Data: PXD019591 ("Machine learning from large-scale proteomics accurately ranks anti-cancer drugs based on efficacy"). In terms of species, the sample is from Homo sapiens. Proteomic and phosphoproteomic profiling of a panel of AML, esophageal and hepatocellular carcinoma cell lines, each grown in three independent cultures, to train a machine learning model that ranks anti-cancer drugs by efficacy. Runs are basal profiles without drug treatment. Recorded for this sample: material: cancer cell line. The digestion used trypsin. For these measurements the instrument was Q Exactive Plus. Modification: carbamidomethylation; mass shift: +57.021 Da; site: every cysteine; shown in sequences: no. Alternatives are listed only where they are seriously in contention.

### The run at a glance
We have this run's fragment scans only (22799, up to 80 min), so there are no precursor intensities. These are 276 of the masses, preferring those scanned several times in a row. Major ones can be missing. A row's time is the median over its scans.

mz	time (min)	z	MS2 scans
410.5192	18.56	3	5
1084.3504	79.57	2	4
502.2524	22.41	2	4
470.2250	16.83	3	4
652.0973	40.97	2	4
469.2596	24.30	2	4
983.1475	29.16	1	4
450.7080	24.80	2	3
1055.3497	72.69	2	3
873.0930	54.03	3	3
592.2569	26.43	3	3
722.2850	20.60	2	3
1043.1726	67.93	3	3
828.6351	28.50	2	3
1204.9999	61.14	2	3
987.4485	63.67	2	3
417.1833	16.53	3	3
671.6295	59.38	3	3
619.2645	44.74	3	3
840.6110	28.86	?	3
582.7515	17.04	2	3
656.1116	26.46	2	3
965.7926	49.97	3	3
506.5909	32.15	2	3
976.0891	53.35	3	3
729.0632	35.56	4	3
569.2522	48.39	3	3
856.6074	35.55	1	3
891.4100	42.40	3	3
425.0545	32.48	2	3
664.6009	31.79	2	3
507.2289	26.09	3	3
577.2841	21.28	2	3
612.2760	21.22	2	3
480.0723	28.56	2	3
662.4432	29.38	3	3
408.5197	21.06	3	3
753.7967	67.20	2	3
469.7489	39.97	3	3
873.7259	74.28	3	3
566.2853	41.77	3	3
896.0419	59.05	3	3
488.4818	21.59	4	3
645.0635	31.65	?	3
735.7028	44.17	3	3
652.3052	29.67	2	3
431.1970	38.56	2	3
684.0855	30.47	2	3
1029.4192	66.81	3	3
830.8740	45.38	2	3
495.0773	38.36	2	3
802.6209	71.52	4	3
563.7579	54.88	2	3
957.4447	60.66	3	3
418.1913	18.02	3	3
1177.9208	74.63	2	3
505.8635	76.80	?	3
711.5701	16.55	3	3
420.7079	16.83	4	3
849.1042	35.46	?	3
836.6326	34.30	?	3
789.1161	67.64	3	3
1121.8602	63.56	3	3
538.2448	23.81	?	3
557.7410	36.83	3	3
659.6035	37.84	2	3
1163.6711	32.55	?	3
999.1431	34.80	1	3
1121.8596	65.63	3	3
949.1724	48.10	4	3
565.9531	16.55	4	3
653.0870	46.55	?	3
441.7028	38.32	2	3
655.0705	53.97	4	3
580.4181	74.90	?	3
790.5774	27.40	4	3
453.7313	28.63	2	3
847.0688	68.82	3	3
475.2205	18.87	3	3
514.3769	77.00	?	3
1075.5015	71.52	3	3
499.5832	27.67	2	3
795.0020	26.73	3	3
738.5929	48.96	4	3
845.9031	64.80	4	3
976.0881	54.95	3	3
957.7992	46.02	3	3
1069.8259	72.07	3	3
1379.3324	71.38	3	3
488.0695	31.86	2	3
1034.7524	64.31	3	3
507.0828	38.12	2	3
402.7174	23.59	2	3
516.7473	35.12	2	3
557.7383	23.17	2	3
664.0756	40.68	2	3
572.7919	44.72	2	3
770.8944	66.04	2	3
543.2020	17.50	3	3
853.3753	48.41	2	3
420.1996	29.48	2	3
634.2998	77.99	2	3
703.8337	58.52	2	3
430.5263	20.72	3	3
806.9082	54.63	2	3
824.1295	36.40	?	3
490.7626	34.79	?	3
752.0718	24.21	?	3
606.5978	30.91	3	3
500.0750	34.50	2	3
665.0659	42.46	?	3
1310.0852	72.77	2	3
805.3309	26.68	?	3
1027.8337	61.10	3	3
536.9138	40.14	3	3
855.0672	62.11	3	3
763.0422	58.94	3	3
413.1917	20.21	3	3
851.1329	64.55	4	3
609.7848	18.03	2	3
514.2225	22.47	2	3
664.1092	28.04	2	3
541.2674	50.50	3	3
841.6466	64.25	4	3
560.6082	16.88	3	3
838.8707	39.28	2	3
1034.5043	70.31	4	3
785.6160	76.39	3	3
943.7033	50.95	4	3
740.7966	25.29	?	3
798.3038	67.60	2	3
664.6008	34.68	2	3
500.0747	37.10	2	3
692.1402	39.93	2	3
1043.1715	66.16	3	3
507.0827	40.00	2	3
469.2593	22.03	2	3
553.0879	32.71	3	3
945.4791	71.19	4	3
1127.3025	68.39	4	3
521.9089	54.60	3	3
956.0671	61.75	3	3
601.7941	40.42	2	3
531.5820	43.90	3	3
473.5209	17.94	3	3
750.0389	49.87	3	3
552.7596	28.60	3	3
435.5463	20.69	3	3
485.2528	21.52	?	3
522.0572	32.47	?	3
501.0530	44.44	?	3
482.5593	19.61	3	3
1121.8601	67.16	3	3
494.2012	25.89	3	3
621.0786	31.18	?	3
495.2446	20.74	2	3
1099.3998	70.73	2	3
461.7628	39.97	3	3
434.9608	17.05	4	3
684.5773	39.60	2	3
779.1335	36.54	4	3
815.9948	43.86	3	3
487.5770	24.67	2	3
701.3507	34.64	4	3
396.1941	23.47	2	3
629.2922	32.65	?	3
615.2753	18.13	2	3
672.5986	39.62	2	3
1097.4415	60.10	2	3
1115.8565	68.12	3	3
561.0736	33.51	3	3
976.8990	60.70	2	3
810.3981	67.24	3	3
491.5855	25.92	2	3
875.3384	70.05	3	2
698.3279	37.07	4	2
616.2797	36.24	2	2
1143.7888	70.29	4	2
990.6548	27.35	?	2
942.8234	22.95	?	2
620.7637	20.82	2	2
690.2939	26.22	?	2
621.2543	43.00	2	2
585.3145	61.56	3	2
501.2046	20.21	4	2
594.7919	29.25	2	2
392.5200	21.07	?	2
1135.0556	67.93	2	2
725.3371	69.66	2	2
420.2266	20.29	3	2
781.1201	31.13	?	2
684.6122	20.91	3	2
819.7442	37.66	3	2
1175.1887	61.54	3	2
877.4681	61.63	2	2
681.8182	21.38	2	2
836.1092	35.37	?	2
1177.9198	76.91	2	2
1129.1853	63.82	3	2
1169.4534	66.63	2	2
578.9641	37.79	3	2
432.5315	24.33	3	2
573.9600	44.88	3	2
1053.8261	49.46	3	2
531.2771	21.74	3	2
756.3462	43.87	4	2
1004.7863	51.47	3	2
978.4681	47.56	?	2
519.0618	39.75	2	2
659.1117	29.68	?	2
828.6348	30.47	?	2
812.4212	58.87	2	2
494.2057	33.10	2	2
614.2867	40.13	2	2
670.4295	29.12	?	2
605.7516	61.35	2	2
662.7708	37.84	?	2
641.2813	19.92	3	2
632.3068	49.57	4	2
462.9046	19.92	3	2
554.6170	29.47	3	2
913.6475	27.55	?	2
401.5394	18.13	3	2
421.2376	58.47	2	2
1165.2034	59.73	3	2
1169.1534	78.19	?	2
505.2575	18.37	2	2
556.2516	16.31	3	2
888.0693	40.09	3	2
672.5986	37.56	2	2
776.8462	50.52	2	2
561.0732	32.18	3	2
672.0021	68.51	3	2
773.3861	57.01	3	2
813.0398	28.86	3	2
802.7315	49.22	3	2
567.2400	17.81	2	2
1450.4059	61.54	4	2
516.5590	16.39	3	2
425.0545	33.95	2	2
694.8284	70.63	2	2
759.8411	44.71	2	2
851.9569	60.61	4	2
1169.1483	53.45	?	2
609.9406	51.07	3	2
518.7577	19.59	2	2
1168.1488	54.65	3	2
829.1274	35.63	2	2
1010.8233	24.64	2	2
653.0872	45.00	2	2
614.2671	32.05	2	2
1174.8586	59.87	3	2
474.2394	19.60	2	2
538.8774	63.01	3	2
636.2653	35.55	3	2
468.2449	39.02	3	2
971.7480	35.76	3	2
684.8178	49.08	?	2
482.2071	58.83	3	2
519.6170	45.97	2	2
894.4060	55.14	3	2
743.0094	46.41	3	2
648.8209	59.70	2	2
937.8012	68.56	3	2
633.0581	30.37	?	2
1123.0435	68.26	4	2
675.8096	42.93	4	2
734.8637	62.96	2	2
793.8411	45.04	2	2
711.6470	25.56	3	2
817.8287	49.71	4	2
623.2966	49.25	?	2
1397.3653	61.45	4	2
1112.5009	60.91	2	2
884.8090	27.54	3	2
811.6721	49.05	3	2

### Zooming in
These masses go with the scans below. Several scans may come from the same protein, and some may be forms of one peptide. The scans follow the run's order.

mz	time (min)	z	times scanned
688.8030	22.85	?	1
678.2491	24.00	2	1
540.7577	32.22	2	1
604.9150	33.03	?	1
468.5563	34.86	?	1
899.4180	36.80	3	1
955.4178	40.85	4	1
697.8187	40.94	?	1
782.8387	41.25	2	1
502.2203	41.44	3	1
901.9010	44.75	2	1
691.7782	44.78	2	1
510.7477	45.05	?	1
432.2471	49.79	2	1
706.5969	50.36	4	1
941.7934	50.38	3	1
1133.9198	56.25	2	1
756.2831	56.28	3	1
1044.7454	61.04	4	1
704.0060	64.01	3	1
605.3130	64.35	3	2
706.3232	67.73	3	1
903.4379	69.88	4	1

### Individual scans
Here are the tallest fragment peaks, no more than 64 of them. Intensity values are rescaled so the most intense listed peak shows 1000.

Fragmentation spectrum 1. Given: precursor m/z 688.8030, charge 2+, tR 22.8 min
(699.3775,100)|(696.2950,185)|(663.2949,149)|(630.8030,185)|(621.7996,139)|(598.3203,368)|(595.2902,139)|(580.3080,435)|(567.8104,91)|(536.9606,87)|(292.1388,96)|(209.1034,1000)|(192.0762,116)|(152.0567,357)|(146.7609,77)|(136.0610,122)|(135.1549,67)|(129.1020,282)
Interpretation: AHTFSHPPS[Phospho]STK
Chance of being right: 0.25
Other candidates: AHTFSHPPSS[Phospho]TK [0.20]; AHTFSHPPSST[Phospho]K [0.15]
Positional isomers that this scan does not fully resolve.
Source protein: TBC1 domain family member 4 (TBC1D4, O60343), if the peptide is right
Assignments, assuming the first: 209.10 b2; 598.32 y6-H3PO4; 129.10 y1-H2O; 696.30 y6; 663.29 b6-H2O; 292.14 b3-H2O

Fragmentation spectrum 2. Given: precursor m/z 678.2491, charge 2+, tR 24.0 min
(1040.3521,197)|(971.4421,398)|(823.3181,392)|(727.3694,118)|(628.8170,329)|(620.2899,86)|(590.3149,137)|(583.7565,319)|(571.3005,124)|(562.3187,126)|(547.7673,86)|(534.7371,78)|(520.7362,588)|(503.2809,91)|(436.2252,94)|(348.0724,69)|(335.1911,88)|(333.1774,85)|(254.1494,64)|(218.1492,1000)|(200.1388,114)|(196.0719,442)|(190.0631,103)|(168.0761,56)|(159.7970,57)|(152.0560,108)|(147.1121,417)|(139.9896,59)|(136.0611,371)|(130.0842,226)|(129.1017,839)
Interpretation: GCS[Phospho]EDHSGLDAK
Chance of being right: 0.99
Source protein: Protein PRRC2B (PRRC2B, Q5JSZ5)
Assignments: 218.15 y2; 129.10 y1-H2O; 520.74 y10-H3PO4^2; 147.11 y1; 971.44 y9; 130.08 y1-NH3; 590.31 y6; 727.37 y7; 200.14 y2-H2O; 190.06 a2; 503.28 y5; 333.18 y3

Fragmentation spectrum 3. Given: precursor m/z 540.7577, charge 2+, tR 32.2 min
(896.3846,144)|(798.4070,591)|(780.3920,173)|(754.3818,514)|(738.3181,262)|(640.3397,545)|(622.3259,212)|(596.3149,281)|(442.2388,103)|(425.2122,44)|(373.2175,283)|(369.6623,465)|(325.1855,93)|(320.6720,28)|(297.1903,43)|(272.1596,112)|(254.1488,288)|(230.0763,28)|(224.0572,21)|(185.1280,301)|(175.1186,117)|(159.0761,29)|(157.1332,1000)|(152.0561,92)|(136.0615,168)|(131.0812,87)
Interpretation: AISAPTS[Phospho]PTR
Chance of being right: 0.95
Source protein: Mitochondrial dynamics protein MIEF1 (MIEF1, Q9NQG6)
Assignments: 157.13 a2; 798.41 y8-H3PO4; 640.34 y6-H3PO4; 369.66 y6^2; 185.13 b2; 254.15 b3-H2O; 373.22 y3; 738.32 y6; 896.38 y8; 175.12 y1; 272.16 b3; 442.24 y4-H3PO4; 325.19 b4-H2O; 131.08 internal-SA-CO; 159.08 internal-SA; 320.67 y6-H3PO4^2

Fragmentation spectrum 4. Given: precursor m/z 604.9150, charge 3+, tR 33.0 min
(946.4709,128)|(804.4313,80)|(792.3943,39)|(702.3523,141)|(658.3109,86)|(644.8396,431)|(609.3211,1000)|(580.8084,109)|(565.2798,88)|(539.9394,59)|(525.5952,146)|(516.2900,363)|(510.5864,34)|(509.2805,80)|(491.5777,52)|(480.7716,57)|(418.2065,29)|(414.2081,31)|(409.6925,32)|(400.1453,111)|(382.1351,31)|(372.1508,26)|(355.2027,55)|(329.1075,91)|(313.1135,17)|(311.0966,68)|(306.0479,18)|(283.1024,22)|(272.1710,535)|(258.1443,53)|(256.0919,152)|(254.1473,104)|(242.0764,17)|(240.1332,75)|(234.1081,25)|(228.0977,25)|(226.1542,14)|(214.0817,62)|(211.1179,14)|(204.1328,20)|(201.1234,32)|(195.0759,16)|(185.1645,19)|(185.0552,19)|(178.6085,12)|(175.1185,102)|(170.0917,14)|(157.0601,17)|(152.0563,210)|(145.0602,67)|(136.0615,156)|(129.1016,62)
Interpretation: SGS[Phospho]DAGEARPPTPAS[Phospho]PR
Chance of being right: 0.85
Other candidates: S[Phospho]GSDAGEARPPTPAS[Phospho]PR [0.10]
Positional isomers that this scan does not fully resolve.
Source protein: Signal-induced proliferation-associated protein 1 (SIPA1, Q96FS4)
Assignments, assuming the first: 609.32 y12-H3PO4^2; 272.17 y2; 644.84 y13-H3PO4^2; 516.29 y10-H3PO4^2; 702.35 y14-H3PO4^2; 400.15 b5-H3PO4; 580.81 y11-H3PO4^2; 175.12 y1; 329.11 b4-H3PO4; 565.28 y10^2; 658.31 y12^2; 804.43 y8-H3PO4; 509.28 y5-H3PO4; 145.06 b2; 214.08 b3-H3PO4; 480.77 y9-H3PO4^2; 414.21 internal-GEAR

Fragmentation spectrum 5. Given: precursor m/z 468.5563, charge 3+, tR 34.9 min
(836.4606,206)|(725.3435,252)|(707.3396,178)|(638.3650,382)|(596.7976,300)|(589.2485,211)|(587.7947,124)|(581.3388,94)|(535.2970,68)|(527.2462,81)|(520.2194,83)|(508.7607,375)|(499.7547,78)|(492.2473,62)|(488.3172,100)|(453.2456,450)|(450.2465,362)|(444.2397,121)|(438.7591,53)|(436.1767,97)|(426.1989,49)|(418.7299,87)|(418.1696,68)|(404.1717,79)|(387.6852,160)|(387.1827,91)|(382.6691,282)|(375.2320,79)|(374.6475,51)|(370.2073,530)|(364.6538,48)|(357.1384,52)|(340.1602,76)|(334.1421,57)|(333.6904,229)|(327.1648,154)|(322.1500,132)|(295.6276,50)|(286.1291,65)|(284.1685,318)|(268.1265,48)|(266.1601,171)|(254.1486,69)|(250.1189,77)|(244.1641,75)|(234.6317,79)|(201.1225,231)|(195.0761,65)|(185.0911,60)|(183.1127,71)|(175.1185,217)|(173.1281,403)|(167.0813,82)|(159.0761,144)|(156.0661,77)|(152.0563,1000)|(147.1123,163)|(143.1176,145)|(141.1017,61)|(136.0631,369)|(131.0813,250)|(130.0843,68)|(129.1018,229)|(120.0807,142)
Interpretation: ISAES[Phospho]PTGLPSHK
Chance of being right: 0.98
Source protein: Synaptotagmin-like protein 4 (SYTL4, Q96C24)
Assignments: 370.21 y7^2; 453.25 y9-H3PO4^2; 173.13 a2; 638.37 y6; 450.25 y4-H2O; 284.17 y2; 596.80 y12-H3PO4^2; 725.34 b8-H3PO4; 201.12 b2; 129.10 y1-H2O; 836.46 y8; 266.16 y2-H2O; 147.11 y1; 322.15 internal-PSH; 581.34 y5; 418.73 y8^2; 234.63 y4^2; 244.16 a3; 183.11 b2-H2O; 254.15 b3-H2O; 130.08 y1-NH3

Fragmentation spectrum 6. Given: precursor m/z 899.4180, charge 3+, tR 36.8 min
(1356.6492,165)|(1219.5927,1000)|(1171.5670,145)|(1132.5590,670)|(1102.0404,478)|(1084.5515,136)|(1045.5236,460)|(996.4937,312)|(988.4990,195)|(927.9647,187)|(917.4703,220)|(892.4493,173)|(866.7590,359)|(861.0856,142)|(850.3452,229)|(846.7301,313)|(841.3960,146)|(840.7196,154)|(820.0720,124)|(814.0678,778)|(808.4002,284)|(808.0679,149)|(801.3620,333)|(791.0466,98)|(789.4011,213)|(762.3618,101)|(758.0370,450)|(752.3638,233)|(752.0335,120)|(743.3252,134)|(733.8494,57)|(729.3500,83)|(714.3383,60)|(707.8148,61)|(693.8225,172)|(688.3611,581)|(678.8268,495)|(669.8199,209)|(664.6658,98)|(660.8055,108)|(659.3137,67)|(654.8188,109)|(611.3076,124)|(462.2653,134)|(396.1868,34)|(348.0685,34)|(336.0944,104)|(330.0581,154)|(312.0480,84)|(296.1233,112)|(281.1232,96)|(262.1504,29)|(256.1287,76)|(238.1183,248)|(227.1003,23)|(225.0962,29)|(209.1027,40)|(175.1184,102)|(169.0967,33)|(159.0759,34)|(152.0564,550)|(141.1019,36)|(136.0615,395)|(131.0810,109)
Interpretation: SAPAS[Phospho]PNHAGVLSAHSSGAQTPESLSR
Chance of being right: 0.90
Other candidates: S[Phospho]APASPNHAGVLSAHSSGAQTPESLSR [0.10]
Positional isomers that this scan does not fully resolve.
Source protein: Forkhead box protein K2 (FOXK2, Q01167)
Assignments, assuming the first: 1219.59 y12; 1132.56 y11; 688.36 y6; 678.83 y13^2; 1102.04 y22^2; 1045.52 y10; 866.76 precursor-H3PO4^3; 846.73 y25^3; 996.49 y20^2; 238.12 b3-H2O; 917.47 y8; 789.40 y7; 669.82 y13-H2O^2; 988.50 y9; 927.96 y19^2; 892.45 y18^2; 1356.65 y13; 841.40 b19-H3PO4^2; 1084.55 b12-H3PO4; 462.27 y4; 131.08 a2; 336.09 internal-PAS[Phospho]; 175.12 y1; 256.13 b3; 714.34 y14^2; 733.85 b16-H3PO4^2; 209.10 internal-HA; 141.10 internal-AP-CO; 159.08 b2; 396.19 b5-H3PO4; 169.10 internal-AP; 225.10 internal-HS; 262.15 y2; 227.10 internal-PE

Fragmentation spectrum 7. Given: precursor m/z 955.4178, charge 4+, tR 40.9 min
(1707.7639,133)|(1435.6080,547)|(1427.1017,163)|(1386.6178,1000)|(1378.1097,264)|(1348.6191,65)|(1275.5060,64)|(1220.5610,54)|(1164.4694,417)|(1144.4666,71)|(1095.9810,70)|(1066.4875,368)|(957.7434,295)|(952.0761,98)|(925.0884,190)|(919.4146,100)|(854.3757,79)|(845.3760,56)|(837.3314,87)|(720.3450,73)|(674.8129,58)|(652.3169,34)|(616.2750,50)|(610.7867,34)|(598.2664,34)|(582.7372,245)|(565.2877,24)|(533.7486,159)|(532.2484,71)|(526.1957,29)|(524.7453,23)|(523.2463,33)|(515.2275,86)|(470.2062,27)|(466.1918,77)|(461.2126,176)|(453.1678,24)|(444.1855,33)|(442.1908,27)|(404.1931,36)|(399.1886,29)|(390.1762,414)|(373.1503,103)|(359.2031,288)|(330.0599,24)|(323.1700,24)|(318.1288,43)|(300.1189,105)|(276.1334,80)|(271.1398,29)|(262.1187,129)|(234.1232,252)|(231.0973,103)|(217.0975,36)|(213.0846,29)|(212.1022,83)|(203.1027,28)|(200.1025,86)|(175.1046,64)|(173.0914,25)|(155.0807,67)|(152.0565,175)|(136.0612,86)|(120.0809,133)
Interpretation: NFQAATESVPNSGNIHNGSLEQTEEPETSSHS[Phospho]PSR
Chance of being right: 0.85
Source protein: Protein FAM193A (FAM193A, P78312)
Assignments: 1164.47 y10; 390.18 b3; 1066.49 y10-H3PO4; 957.74 y26^3; 359.20 y3; 234.12 a2; 582.74 y10^2; 461.21 b4; 1427.10 y26-H2O^2; 533.75 y10-H3PO4^2; 120.08 Imm-F; 262.12 b2; 300.12 internal-TES-H2O; 231.10 internal-TE; 373.15 b3-NH3; 837.33 y7; 200.10 internal-QA; 515.23 b5-NH3; 212.10 internal-PN; 276.13 internal-FQ; 532.25 b5; 1095.98 y20-H3PO4^2; 155.08 internal-AT-H2O; 1275.51 y11-H2O; 616.28 b6-NH3; 318.13 internal-TES; 652.32 y6-H3PO4; 598.27 y11-H3PO4^2; 444.19 b4-NH3; 213.08 internal-TE-H2O; 526.20 y4; 271.14 internal-QAA; 203.10 internal-TE-CO; 173.09 internal-AT; 565.29 y5-H3PO4

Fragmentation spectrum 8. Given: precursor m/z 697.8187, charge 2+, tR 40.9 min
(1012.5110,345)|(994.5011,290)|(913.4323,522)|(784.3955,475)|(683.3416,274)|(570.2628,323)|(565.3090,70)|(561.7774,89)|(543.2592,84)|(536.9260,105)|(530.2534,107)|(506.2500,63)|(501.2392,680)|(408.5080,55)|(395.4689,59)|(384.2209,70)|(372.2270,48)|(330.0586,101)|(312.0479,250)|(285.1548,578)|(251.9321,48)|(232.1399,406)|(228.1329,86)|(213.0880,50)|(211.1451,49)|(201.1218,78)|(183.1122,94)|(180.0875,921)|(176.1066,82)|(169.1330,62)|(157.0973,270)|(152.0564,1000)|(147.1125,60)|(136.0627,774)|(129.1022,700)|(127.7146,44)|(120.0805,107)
Interpretation: GVQVETIS[Phospho]PGDGR
Chance of being right: 0.99
Source protein: Peptidyl-prolyl cis-trans isomerase FKBP1A (FKBP1A, P62942)
Assignments: 129.10 a2; 501.24 y5; 285.15 b3; 913.43 y9-H3PO4; 784.40 y8-H3PO4; 232.14 y2; 1012.51 y10-H3PO4; 570.26 y6-H3PO4; 683.34 y7-H3PO4; 157.10 b2; 228.13 internal-VQ; 384.22 b4

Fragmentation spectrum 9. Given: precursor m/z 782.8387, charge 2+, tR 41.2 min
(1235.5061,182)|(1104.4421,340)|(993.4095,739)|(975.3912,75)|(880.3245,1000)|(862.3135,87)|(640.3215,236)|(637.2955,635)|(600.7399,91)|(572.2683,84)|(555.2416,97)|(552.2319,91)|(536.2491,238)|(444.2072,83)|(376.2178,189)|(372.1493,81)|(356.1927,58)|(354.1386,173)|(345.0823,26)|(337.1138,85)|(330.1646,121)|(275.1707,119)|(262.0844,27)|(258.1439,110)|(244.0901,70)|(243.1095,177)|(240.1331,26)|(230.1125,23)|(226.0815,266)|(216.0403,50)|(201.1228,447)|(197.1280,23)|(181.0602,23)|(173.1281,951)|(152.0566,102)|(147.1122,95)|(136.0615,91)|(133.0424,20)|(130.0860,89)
Interpretation: SLENQLY[Phospho]TCTQK
Chance of being right: 0.99
Source protein: TRAF3-interacting JNK-activating modulator (TRAF3IP3, Q9Y228)
Assignments: 880.32 y6; 173.13 a2; 993.41 y7; 637.30 y5; 201.12 b2; 1104.44 y8-NH3; 226.08 internal-EN-H2O; 536.25 y4; 376.22 y3; 1235.51 y9; 243.11 internal-NQ; 354.14 internal-ENQ-H2O; 330.16 b3; 275.17 y2; 258.14 y2-NH3; 555.24 b5-NH3; 147.11 y1; 552.23 y8-H2O^2; 130.09 y1-NH3; 862.31 y6-H2O; 572.27 b5; 444.21 b4; 372.15 internal-ENQ; 975.39 y7-H2O; 244.09 internal-EN; 356.19 internal-NQL; 216.04 Imm-Y(ph); 262.08 internal-TC; 345.08 internal-Y[Phospho]T; 230.11 internal-TQ; 133.04 Imm-C(cam)

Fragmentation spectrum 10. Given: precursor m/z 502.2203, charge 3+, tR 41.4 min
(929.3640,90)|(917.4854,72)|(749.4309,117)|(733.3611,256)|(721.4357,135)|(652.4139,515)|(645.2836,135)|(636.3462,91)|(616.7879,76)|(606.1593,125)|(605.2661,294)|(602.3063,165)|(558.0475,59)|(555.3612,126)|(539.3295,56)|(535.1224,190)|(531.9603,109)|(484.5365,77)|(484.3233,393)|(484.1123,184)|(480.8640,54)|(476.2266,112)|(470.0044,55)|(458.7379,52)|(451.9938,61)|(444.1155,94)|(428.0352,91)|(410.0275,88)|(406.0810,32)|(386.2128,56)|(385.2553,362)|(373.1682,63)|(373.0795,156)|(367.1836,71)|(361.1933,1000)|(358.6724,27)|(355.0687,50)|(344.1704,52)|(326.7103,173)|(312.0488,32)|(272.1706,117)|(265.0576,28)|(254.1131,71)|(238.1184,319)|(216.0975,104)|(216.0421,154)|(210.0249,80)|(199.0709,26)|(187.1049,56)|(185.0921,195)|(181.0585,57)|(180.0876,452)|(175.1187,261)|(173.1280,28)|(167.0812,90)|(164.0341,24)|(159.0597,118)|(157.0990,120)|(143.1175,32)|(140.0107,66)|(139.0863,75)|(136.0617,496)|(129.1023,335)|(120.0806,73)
Interpretation: SQY[Phospho]EALKEDWR
Chance of being right: 0.99
Source protein: TRAF3-interacting JNK-activating modulator (TRAF3IP3, Q9Y228)
Assignments: 361.19 y2; 605.27 y4; 175.12 y1; 733.36 y5; 216.04 Imm-Y(ph); 645.28 y9^2; 476.23 y3; 216.10 b2; 444.12 internal-Y[Phospho]EA; 917.49 y7; 367.18 y5^2; 373.17 internal-KED; 344.17 y2-NH3; 358.67 y5-NH3^2; 199.07 b2-NH3

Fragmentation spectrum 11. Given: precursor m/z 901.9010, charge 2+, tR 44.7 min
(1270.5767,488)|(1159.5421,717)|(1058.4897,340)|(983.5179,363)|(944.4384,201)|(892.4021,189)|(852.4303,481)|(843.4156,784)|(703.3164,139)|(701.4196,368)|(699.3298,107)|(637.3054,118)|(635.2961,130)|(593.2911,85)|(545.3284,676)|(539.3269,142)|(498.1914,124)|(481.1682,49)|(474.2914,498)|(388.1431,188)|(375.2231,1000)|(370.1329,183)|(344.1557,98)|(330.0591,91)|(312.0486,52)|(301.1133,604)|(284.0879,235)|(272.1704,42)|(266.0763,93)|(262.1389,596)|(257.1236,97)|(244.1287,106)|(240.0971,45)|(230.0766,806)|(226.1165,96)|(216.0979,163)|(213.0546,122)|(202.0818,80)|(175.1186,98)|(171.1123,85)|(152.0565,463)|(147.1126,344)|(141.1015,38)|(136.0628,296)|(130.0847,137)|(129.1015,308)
Interpretation: NDASQQTNY[Phospho]GVAVLDK
Chance of being right: 0.99
Source protein: TRAF3-interacting JNK-activating modulator (TRAF3IP3, Q9Y228)
Assignments: 375.22 y3; 230.08 b2; 1159.54 y10; 545.33 y5; 301.11 b3; 262.14 y2; 474.29 y4; 1270.58 y11-NH3; 701.42 y7; 147.11 y1; 1058.49 y9; 129.10 y1-H2O; 284.09 b3-NH3; 944.44 y8; 388.14 b4; 370.13 b4-H2O; 216.10 internal-SQ; 130.08 y1-NH3; 635.30 y11-H2O^2; 498.19 b5-H2O; 699.33 y12-H2O^2; 244.13 y2-H2O; 344.16 internal-SQQ; 257.12 internal-QQ; 171.11 internal-VA; 202.08 a2

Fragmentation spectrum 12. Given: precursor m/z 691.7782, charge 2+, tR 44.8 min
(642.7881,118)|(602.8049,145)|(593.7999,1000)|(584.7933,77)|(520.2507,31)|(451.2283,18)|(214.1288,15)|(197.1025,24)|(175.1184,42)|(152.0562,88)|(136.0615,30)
Interpretation: GRLGS[Phospho]VDS[Phospho]FER
Chance of being right: 0.90
Source protein: TBC1 domain family member 4 (TBC1D4, O60343)
Assignments: 642.79 precursor-H3PO4^2; 175.12 y1; 520.25 y4-H3PO4; 197.10 b2-NH3; 451.23 y3; 214.13 b2

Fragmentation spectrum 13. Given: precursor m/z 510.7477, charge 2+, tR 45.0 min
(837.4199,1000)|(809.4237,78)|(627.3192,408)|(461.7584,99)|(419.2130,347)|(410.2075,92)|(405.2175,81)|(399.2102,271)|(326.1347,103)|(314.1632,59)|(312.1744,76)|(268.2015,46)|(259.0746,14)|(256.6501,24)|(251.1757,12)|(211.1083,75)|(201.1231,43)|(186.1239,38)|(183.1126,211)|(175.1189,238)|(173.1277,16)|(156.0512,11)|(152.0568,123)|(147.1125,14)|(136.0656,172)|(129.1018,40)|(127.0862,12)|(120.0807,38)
Interpretation: LS[Phospho]LDLSHR
Chance of being right: 0.99
Source protein: Disks large homolog 5 (DLG5, Q8TDM6)
Assignments: 627.32 y5; 399.21 y3; 175.12 y1; 183.11 b2-H3PO4; 461.76 precursor-H3PO4^2; 405.22 y7-H3PO4^2; 809.42 y7-H3PO4; 312.17 y2; 314.16 y5^2; 201.12 internal-LS; 256.65 y4^2; 173.13 internal-LS-CO

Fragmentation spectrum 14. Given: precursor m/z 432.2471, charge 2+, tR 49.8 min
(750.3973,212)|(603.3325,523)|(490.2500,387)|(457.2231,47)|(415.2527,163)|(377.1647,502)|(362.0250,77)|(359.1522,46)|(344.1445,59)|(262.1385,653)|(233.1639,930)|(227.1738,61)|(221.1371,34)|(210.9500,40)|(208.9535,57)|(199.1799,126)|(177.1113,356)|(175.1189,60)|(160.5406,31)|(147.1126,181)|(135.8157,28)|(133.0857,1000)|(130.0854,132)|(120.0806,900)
Interpretation: ILFLDDK
Chance of being right: 0.99
Source protein: Histone-lysine N-methyltransferase SETDB1 (SETDB1, Q15047)
Assignments: 120.08 Imm-F; 262.14 y2; 377.16 y3; 490.25 y4; 750.40 y6; 147.11 y1; 130.09 y1-NH3; 199.18 a2; 227.17 b2; 344.14 internal-LDD; 359.15 y3-H2O

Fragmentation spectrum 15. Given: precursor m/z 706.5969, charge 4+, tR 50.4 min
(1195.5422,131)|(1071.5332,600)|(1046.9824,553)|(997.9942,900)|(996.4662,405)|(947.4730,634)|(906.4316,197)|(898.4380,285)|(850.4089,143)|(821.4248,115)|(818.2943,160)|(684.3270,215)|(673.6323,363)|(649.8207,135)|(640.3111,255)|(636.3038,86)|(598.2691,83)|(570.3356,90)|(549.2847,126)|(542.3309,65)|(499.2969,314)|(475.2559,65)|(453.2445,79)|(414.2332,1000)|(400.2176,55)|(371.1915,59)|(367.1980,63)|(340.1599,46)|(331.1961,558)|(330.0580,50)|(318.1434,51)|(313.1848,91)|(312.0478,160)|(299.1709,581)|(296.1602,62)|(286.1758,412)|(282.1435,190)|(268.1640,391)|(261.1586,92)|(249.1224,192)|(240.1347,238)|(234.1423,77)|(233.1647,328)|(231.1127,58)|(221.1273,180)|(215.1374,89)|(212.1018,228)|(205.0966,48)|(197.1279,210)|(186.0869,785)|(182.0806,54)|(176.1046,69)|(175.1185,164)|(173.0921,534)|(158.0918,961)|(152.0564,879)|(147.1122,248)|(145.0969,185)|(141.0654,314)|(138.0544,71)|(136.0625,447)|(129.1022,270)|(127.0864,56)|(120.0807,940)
Interpretation: NALTALFTSSGRPPSQPNTQDKT[Phospho]PSK
Chance of being right: 0.85
Source protein: Cip1-interacting zinc finger protein (CIZ1, Q9ULV3)
Assignments: 414.23 y4-H3PO4; 158.09 a2; 120.08 Imm-F; 997.99 y19-H3PO4^2; 186.09 b2; 947.47 y18-H3PO4^2; 1071.53 y20-H3PO4^2; 299.17 b3; 331.20 y3; 1046.98 y19^2; 173.09 internal-TA; 286.18 internal-ALT; 996.47 y18^2; 268.16 internal-ALT-H2O; 233.16 internal-LF-CO; 129.10 y1-H2O; 147.11 y1; 212.10 internal-PN; 684.33 internal-PNTQDK; 197.13 internal-LT-H2O; 249.12 internal-FT; 282.14 b3-NH3; 145.10 internal-TA-CO; 221.13 internal-FT-CO; 549.28 y10-H3PO4^2; 261.16 internal-LF; 313.18 y3-H2O; 215.14 internal-LT; 598.27 y10^2; 453.24 b5-H2O; 234.14 y2; 542.33 y5-H3PO4; 231.11 internal-FT-H2O; 400.22 b4; 340.16 internal-QPN

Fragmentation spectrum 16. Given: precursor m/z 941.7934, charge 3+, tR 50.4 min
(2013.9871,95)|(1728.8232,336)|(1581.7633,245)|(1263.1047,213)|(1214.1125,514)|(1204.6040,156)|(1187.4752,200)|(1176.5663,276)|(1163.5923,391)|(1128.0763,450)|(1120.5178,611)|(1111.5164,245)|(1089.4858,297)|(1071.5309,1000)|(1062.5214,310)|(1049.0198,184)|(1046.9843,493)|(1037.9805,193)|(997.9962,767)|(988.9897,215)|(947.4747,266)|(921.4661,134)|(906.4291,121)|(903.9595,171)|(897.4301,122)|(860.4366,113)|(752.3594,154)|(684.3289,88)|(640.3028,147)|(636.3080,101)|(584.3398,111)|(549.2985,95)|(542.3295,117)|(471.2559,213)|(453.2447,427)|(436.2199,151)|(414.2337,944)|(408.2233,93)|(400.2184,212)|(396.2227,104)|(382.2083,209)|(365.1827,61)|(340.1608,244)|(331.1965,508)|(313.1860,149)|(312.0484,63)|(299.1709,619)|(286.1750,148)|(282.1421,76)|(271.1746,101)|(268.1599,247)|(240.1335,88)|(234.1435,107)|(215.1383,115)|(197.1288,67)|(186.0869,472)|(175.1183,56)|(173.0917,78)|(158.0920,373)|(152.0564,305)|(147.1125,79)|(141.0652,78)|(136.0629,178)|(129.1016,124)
Same neutral mass as scan 15, in a different charge state and at about the same time. Recurring here: that scan's b2, b3, b4, y1, y2, y3 and y19^2.
Interpretation: NALTALFTSSGRPPSQPNTQDKT[Phospho]PSK
Chance of being right: 0.98
Source protein: Cip1-interacting zinc finger protein (CIZ1, Q9ULV3)
Assignments: 1071.53 y20-H3PO4^2; 414.23 y4-H3PO4; 998.00 y19-H3PO4^2; 299.17 b3; 1120.52 y20^2; 1214.11 y23-H3PO4^2; 331.20 y3; 1046.98 y19^2; 186.09 b2; 1128.08 y21-H3PO4^2; 453.24 b5-H2O; 1163.59 y22-H3PO4^2; 158.09 a2; 947.47 y18-H3PO4^2; 1111.52 y20-H2O^2; 340.16 internal-QPN; 1263.10 y23^2; 471.26 b5; 400.22 b4; 382.21 b4-H2O; 1037.98 y19-H2O^2; 903.96 y17-H3PO4^2; 313.19 y3-H2O; 286.18 internal-ALT; 640.30 y5; 129.10 y1-H2O; 542.33 y5-H3PO4; 215.14 internal-LT; 860.44 y16-H3PO4^2; 584.34 b6; 234.14 y2; 271.17 a3; 684.33 internal-PNTQDK; 147.11 y1; 173.09 internal-TA; 282.14 b3-NH3; 197.13 internal-LT-H2O

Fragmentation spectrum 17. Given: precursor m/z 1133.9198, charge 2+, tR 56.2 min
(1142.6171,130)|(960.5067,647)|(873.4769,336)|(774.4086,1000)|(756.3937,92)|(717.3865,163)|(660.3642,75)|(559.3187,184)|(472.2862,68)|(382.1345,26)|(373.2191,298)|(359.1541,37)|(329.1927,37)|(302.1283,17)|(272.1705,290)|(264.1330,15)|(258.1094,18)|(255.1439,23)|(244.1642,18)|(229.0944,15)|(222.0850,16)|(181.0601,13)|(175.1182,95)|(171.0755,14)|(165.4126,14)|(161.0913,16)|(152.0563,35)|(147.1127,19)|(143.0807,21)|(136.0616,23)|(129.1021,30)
Interpretation: TS[Phospho]STCS[Phospho]NES[Phospho]LSVGGTSVTPR
Chance of being right: 0.45
Other candidates: TSS[Phospho]TCS[Phospho]NES[Phospho]LSVGGTSVTPR [0.25]; TSST[Phospho]CS[Phospho]NES[Phospho]LSVGGTSVTPR [0.10]; T[Phospho]SSTCS[Phospho]NES[Phospho]LSVGGTSVTPR [0.10]
Positional isomers that this scan does not fully resolve.
Source protein: TBC1 domain family member 4 (TBC1D4, O60343)
Assignments, assuming the first: 774.41 y8; 960.51 y10; 873.48 y9; 373.22 y3; 272.17 y2; 559.32 y5; 717.39 y7; 1142.62 y12-H3PO4; 175.12 y1; 756.39 y8-H2O; 660.36 y6; 472.29 y4; 359.15 b4-H3PO4; 255.14 y2-NH3; 258.11 b3-H3PO4; 171.08 b2-H3PO4

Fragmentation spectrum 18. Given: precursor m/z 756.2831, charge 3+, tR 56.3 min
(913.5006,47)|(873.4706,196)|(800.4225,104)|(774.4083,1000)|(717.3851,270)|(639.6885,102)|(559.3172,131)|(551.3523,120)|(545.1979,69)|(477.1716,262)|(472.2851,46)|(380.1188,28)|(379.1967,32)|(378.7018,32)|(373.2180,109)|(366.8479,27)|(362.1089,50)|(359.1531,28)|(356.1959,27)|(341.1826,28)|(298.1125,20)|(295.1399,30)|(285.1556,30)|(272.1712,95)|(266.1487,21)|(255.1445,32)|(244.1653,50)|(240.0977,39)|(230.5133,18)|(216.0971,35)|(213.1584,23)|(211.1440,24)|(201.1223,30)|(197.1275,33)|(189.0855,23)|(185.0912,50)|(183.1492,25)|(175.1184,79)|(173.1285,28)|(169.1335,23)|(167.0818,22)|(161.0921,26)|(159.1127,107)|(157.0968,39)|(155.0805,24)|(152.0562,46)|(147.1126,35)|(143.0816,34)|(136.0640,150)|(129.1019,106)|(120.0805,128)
Interpretation: TSS[Phospho]TCS[Phospho]NES[Phospho]LSVGGTSVTPR
Chance of being right: 0.20
Other candidates: TSS[Phospho]TCSNES[Phospho]LS[Phospho]VGGTSVTPR [0.15]; TSS[Phospho]TCS[Phospho]NESLS[Phospho]VGGTSVTPR [0.10]; TSSTCS[Phospho]NES[Phospho]LS[Phospho]VGGTSVTPR [0.10]
Positional isomers that this scan does not fully resolve.
Source protein: TBC1 domain family member 4 (TBC1D4, O60343), if the peptide is right
Assignments, assuming the first: 774.41 y8; 717.39 y7; 873.47 y9; 559.32 y5; 373.22 y3; 129.10 internal-VG-CO; 272.17 y2; 175.12 y1; 472.29 y4; 157.10 internal-VG; 216.10 internal-GGT; 379.20 y8-NH3^2; 255.14 y2-NH3; 378.70 y8-H2O^2; 201.12 internal-LS; 173.13 internal-LS-CO; 359.15 b4-H3PO4; 356.20 y3-NH3; 161.09 a2; 189.09 b2

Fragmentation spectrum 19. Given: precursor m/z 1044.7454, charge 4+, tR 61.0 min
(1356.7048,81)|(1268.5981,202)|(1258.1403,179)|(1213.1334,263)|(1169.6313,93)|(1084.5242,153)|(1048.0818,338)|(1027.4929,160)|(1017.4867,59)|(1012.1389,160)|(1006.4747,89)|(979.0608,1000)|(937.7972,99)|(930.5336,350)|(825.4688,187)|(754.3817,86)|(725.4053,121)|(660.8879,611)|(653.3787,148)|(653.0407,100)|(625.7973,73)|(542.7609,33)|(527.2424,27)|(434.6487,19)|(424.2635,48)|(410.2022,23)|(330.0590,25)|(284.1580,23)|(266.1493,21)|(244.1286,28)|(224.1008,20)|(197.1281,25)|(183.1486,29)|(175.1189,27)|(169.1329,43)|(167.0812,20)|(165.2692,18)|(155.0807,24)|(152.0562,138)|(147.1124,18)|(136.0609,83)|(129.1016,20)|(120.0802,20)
Interpretation: RGPLSQNGSFGPS[Phospho]PVSGGECS[Phospho]PPLTVEPPVRPLSATLNR selected as M+1
Chance of being right: 0.25
Other candidates: RGPLS[Phospho]QN[Deamidated]GS[Phospho]FGPSPVSGGECSPPLTVEPPVRPLSATLNR [0.15]; RGPLSQNGSFGPS[Phospho]PVS[Phospho]GGECSPPLTVEPPVRPLSATLNR selected as M+1 [0.05]; RGPLS[Phospho]QNGSFGPSPVSGGECS[Phospho]PPLTVEPPVRPLSATLNR selected as M+1 [0.05]
Source protein: Transport and Golgi organization protein 1 homolog (MIA3, Q5JRA6), if the peptide is right
Assignments, assuming the first: 979.06 y18^2; 660.89 y12^2; 930.53 y17^2; 825.47 y15^2; 1027.49 b10-NH3; 1084.52 b11-NH3; 653.38 y18^3 M+1; 725.41 y13^2; 653.04 y18^3; 1356.70 y26-H3PO4^2; 424.26 b4; 169.13 internal-PV-CO; 542.76 b11-NH3^2; 244.13 internal-VSG; 175.12 y1; 527.24 internal-PVSGGE; 197.13 internal-PV; 155.08 internal-GP; 284.16 internal-PVS; 266.15 internal-PVS-H2O; 120.08 Imm-F

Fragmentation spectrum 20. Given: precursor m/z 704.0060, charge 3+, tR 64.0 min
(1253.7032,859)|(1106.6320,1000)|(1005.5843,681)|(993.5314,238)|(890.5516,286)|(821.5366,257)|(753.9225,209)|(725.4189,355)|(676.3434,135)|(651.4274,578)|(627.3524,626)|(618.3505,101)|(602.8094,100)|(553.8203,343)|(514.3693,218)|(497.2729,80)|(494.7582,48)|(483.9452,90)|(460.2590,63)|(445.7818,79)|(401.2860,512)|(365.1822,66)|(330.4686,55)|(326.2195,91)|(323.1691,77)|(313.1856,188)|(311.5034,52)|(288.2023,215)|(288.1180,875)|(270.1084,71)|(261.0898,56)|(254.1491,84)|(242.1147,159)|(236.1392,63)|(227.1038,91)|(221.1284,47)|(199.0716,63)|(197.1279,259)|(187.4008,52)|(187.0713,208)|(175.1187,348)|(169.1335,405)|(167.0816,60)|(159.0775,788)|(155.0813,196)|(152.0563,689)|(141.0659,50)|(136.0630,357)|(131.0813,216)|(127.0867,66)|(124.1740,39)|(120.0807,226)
Interpretation: TGEMSGPVFTDS[Phospho]GIHIILR
Chance of being right: 0.99
Source protein: Peptidyl-prolyl cis-trans isomerase NIMA-interacting 1 (PIN1, Q13526)
Assignments: 1106.63 y10-H3PO4; 288.12 b3; 1253.70 y11-H3PO4; 159.08 b2; 1005.58 y9-H3PO4; 627.35 y11-H3PO4^2; 651.43 y5; 401.29 y3; 169.13 internal-PV-CO; 725.42 y13-H3PO4^2; 175.12 y1; 553.82 y10-H3PO4^2; 890.55 y8-H3PO4; 197.13 internal-PV; 821.54 y7; 120.08 Imm-F; 514.37 y4; 131.08 a2; 288.20 y2; 753.92 y14-H3PO4^2; 187.07 internal-GE; 155.08 internal-GP; 242.11 internal-SGP; 676.34 y11^2; 602.81 y10^2; 326.22 y5^2; 254.15 internal-GPV; 445.78 y8-H3PO4^2; 270.11 b3-H2O; 127.09 internal-GP-CO; 261.09 internal-EM; 141.07 b2-H2O

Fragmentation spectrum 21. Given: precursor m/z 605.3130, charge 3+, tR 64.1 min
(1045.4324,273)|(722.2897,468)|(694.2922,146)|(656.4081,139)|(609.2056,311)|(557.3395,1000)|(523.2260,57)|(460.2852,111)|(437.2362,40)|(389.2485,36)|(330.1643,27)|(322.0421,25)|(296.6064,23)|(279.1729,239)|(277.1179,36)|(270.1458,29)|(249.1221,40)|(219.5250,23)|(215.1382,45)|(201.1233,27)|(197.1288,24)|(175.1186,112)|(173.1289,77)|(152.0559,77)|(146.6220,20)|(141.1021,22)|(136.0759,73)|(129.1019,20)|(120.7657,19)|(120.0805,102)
Interpretation: DY[Phospho]LHLPPEIVPATLR
Chance of being right: 0.99
Source protein: Small ribosomal subunit protein eS10 (RPS10, P46783)
Assignments: 557.34 y5; 722.29 b5; 609.21 b4; 1045.43 b8; 279.17 y5^2; 694.29 a5; 656.41 y6; 175.12 y1; 460.29 y4; 136.08 Imm-Y; 523.23 b8^2; 215.14 internal-TL; 437.24 internal-LPPE; 389.25 y3; 270.15 internal-PAT; 197.13 internal-VP

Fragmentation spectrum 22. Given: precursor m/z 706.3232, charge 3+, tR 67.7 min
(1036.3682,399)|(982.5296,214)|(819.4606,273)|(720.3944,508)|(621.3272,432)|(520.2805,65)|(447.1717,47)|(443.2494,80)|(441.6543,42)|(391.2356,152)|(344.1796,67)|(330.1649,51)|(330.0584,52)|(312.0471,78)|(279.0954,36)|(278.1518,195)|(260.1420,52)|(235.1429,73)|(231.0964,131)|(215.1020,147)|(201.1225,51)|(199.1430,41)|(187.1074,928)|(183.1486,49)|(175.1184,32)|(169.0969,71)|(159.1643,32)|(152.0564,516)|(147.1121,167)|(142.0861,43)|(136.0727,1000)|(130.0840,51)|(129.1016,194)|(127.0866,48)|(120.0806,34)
Interpretation: DVY[Phospho]DDGKYVYVVTELMK
Chance of being right: 0.55
Other candidates: DVYDDGKY[Phospho]VYVVTELMK [0.40]
Positional isomers that this scan does not fully resolve.
Source protein: Ribosomal protein S6 kinase alpha-3 (RPS6KA3, P51812)
Assignments, assuming the first: 136.07 Imm-Y; 187.11 a2; 720.39 y6; 621.33 y5; 1036.37 b8; 819.46 y7; 982.53 y8; 278.15 y2; 129.10 y1-H2O; 147.11 y1; 391.24 y3; 215.10 b2; 231.10 internal-TE; 443.25 internal-VTEL; 344.18 internal-TEL; 520.28 y4; 260.14 y2-H2O; 130.08 y1-NH3; 201.12 internal-VT; 330.16 internal-VTE; 199.14 internal-VV

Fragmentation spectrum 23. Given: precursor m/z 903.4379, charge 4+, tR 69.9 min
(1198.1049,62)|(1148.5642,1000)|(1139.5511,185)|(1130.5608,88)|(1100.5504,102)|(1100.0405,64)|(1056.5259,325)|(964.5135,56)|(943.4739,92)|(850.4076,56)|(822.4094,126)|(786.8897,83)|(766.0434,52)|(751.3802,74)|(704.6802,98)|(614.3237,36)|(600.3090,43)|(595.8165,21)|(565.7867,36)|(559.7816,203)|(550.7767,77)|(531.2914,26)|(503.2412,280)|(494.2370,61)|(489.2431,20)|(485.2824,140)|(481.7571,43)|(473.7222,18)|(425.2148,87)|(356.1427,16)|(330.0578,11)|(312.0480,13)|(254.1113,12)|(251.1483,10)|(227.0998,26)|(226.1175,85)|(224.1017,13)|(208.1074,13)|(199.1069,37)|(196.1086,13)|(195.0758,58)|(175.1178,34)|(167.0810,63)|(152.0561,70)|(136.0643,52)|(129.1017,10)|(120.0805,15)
Interpretation: SS[Phospho]PPEQIFHLVPSPEELANSLQHLEHEPVNR
Chance of being right: 0.70
Other candidates: S[Phospho]SPPEQIFHLVPSPEELANSLQHLEHEPVNR [0.20]
Positional isomers that this scan does not fully resolve.
Source protein: SH2B adapter protein 3 (SH2B3, Q9UQQ2)
Assignments, assuming the first: 1148.56 y20^2; 1056.53 y18^2; 503.24 b9-H3PO4^2; 559.78 b10-H3PO4^2; 1139.55 y20-H2O^2; 485.28 y4; 822.41 y14^2; 1100.55 y19^2 M+1; 704.68 y18^3; 943.47 y16^2; 1130.56 y9; 786.89 y13^2; 751.38 y6; 1100.04 y19^2; 1198.10 y21^2; 766.04 y20^3; 199.11 internal-PE-CO; 565.79 y9^2; 614.32 y5; 175.12 y1; 227.10 internal-PE; 356.14 internal-PEE; 120.08 Imm-F; 254.11 b3-H3PO4; 251.15 internal-HL

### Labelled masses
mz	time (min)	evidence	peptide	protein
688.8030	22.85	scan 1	AHTFSHPPS[Phospho]STK (only a guess)	TBC1D4, if the peptide is right
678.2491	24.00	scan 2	GCS[Phospho]EDHSGLDAK	PRRC2B
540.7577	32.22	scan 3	AISAPTS[Phospho]PTR	MIEF1
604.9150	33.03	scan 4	SGS[Phospho]DAGEARPPTPAS[Phospho]PR (site uncertain)	SIPA1
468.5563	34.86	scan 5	ISAES[Phospho]PTGLPSHK	SYTL4
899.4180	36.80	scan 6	SAPAS[Phospho]PNHAGVLSAHSSGAQTPESLSR (site uncertain)	FOXK2
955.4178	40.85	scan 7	NFQAATESVPNSGNIHNGSLEQTEEPETSSHS[Phospho]PSR	FAM193A
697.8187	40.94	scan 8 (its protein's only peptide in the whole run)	GVQVETIS[Phospho]PGDGR	FKBP1A (rests on one peptide)
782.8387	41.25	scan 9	SLENQLY[Phospho]TCTQK	TRAF3IP3
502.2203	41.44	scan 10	SQY[Phospho]EALKEDWR	TRAF3IP3
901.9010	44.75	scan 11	NDASQQTNY[Phospho]GVAVLDK	TRAF3IP3
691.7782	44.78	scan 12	GRLGS[Phospho]VDS[Phospho]FER	TBC1D4
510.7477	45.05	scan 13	LS[Phospho]LDLSHR	DLG5
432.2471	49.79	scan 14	ILFLDDK	SETDB1
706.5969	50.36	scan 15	NALTALFTSSGRPPSQPNTQDKT[Phospho]PSK	CIZ1
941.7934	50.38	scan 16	NALTALFTSSGRPPSQPNTQDKT[Phospho]PSK	CIZ1
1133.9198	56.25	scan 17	TS[Phospho]STCS[Phospho]NES[Phospho]LSVGGTSVTPR (site uncertain)	TBC1D4
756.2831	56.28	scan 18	TSS[Phospho]TCS[Phospho]NES[Phospho]LSVGGTSVTPR (only a guess)	TBC1D4, if the peptide is right
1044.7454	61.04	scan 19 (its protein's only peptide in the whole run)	RGPLSQNGSFGPS[Phospho]PVSGGECS[Phospho]PPLTVEPPVRPLSATLNR selected as M+1 (only a guess)	MIA3, if the peptide is right (rests on one peptide)
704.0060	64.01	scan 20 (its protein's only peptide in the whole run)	TGEMSGPVFTDS[Phospho]GIHIILR	PIN1 (rests on one peptide)
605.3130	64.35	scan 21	DY[Phospho]LHLPPEIVPATLR	RPS10
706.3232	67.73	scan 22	DVY[Phospho]DDGKYVYVVTELMK (site uncertain)	RPS6KA3
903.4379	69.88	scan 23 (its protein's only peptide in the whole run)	SS[Phospho]PPEQIFHLVPSPEELANSLQHLEHEPVNR (site uncertain)	SH2B3 (rests on one peptide)

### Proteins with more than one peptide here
- Scans 9, 10 and 11: 3 peptides of TRAF3-interacting JNK-activating modulator (TRAF3IP3, Q9Y228). These scans cover residues 177-192, 248-259 and 320-330 of its 551 residues.
- Scans 12 and 17: 2 peptides of TBC1 domain family member 4 (TBC1D4, O60343). These scans cover residues 584-594 and 749-768 of its 1298 residues. Scans 1 and 18 may belong here too.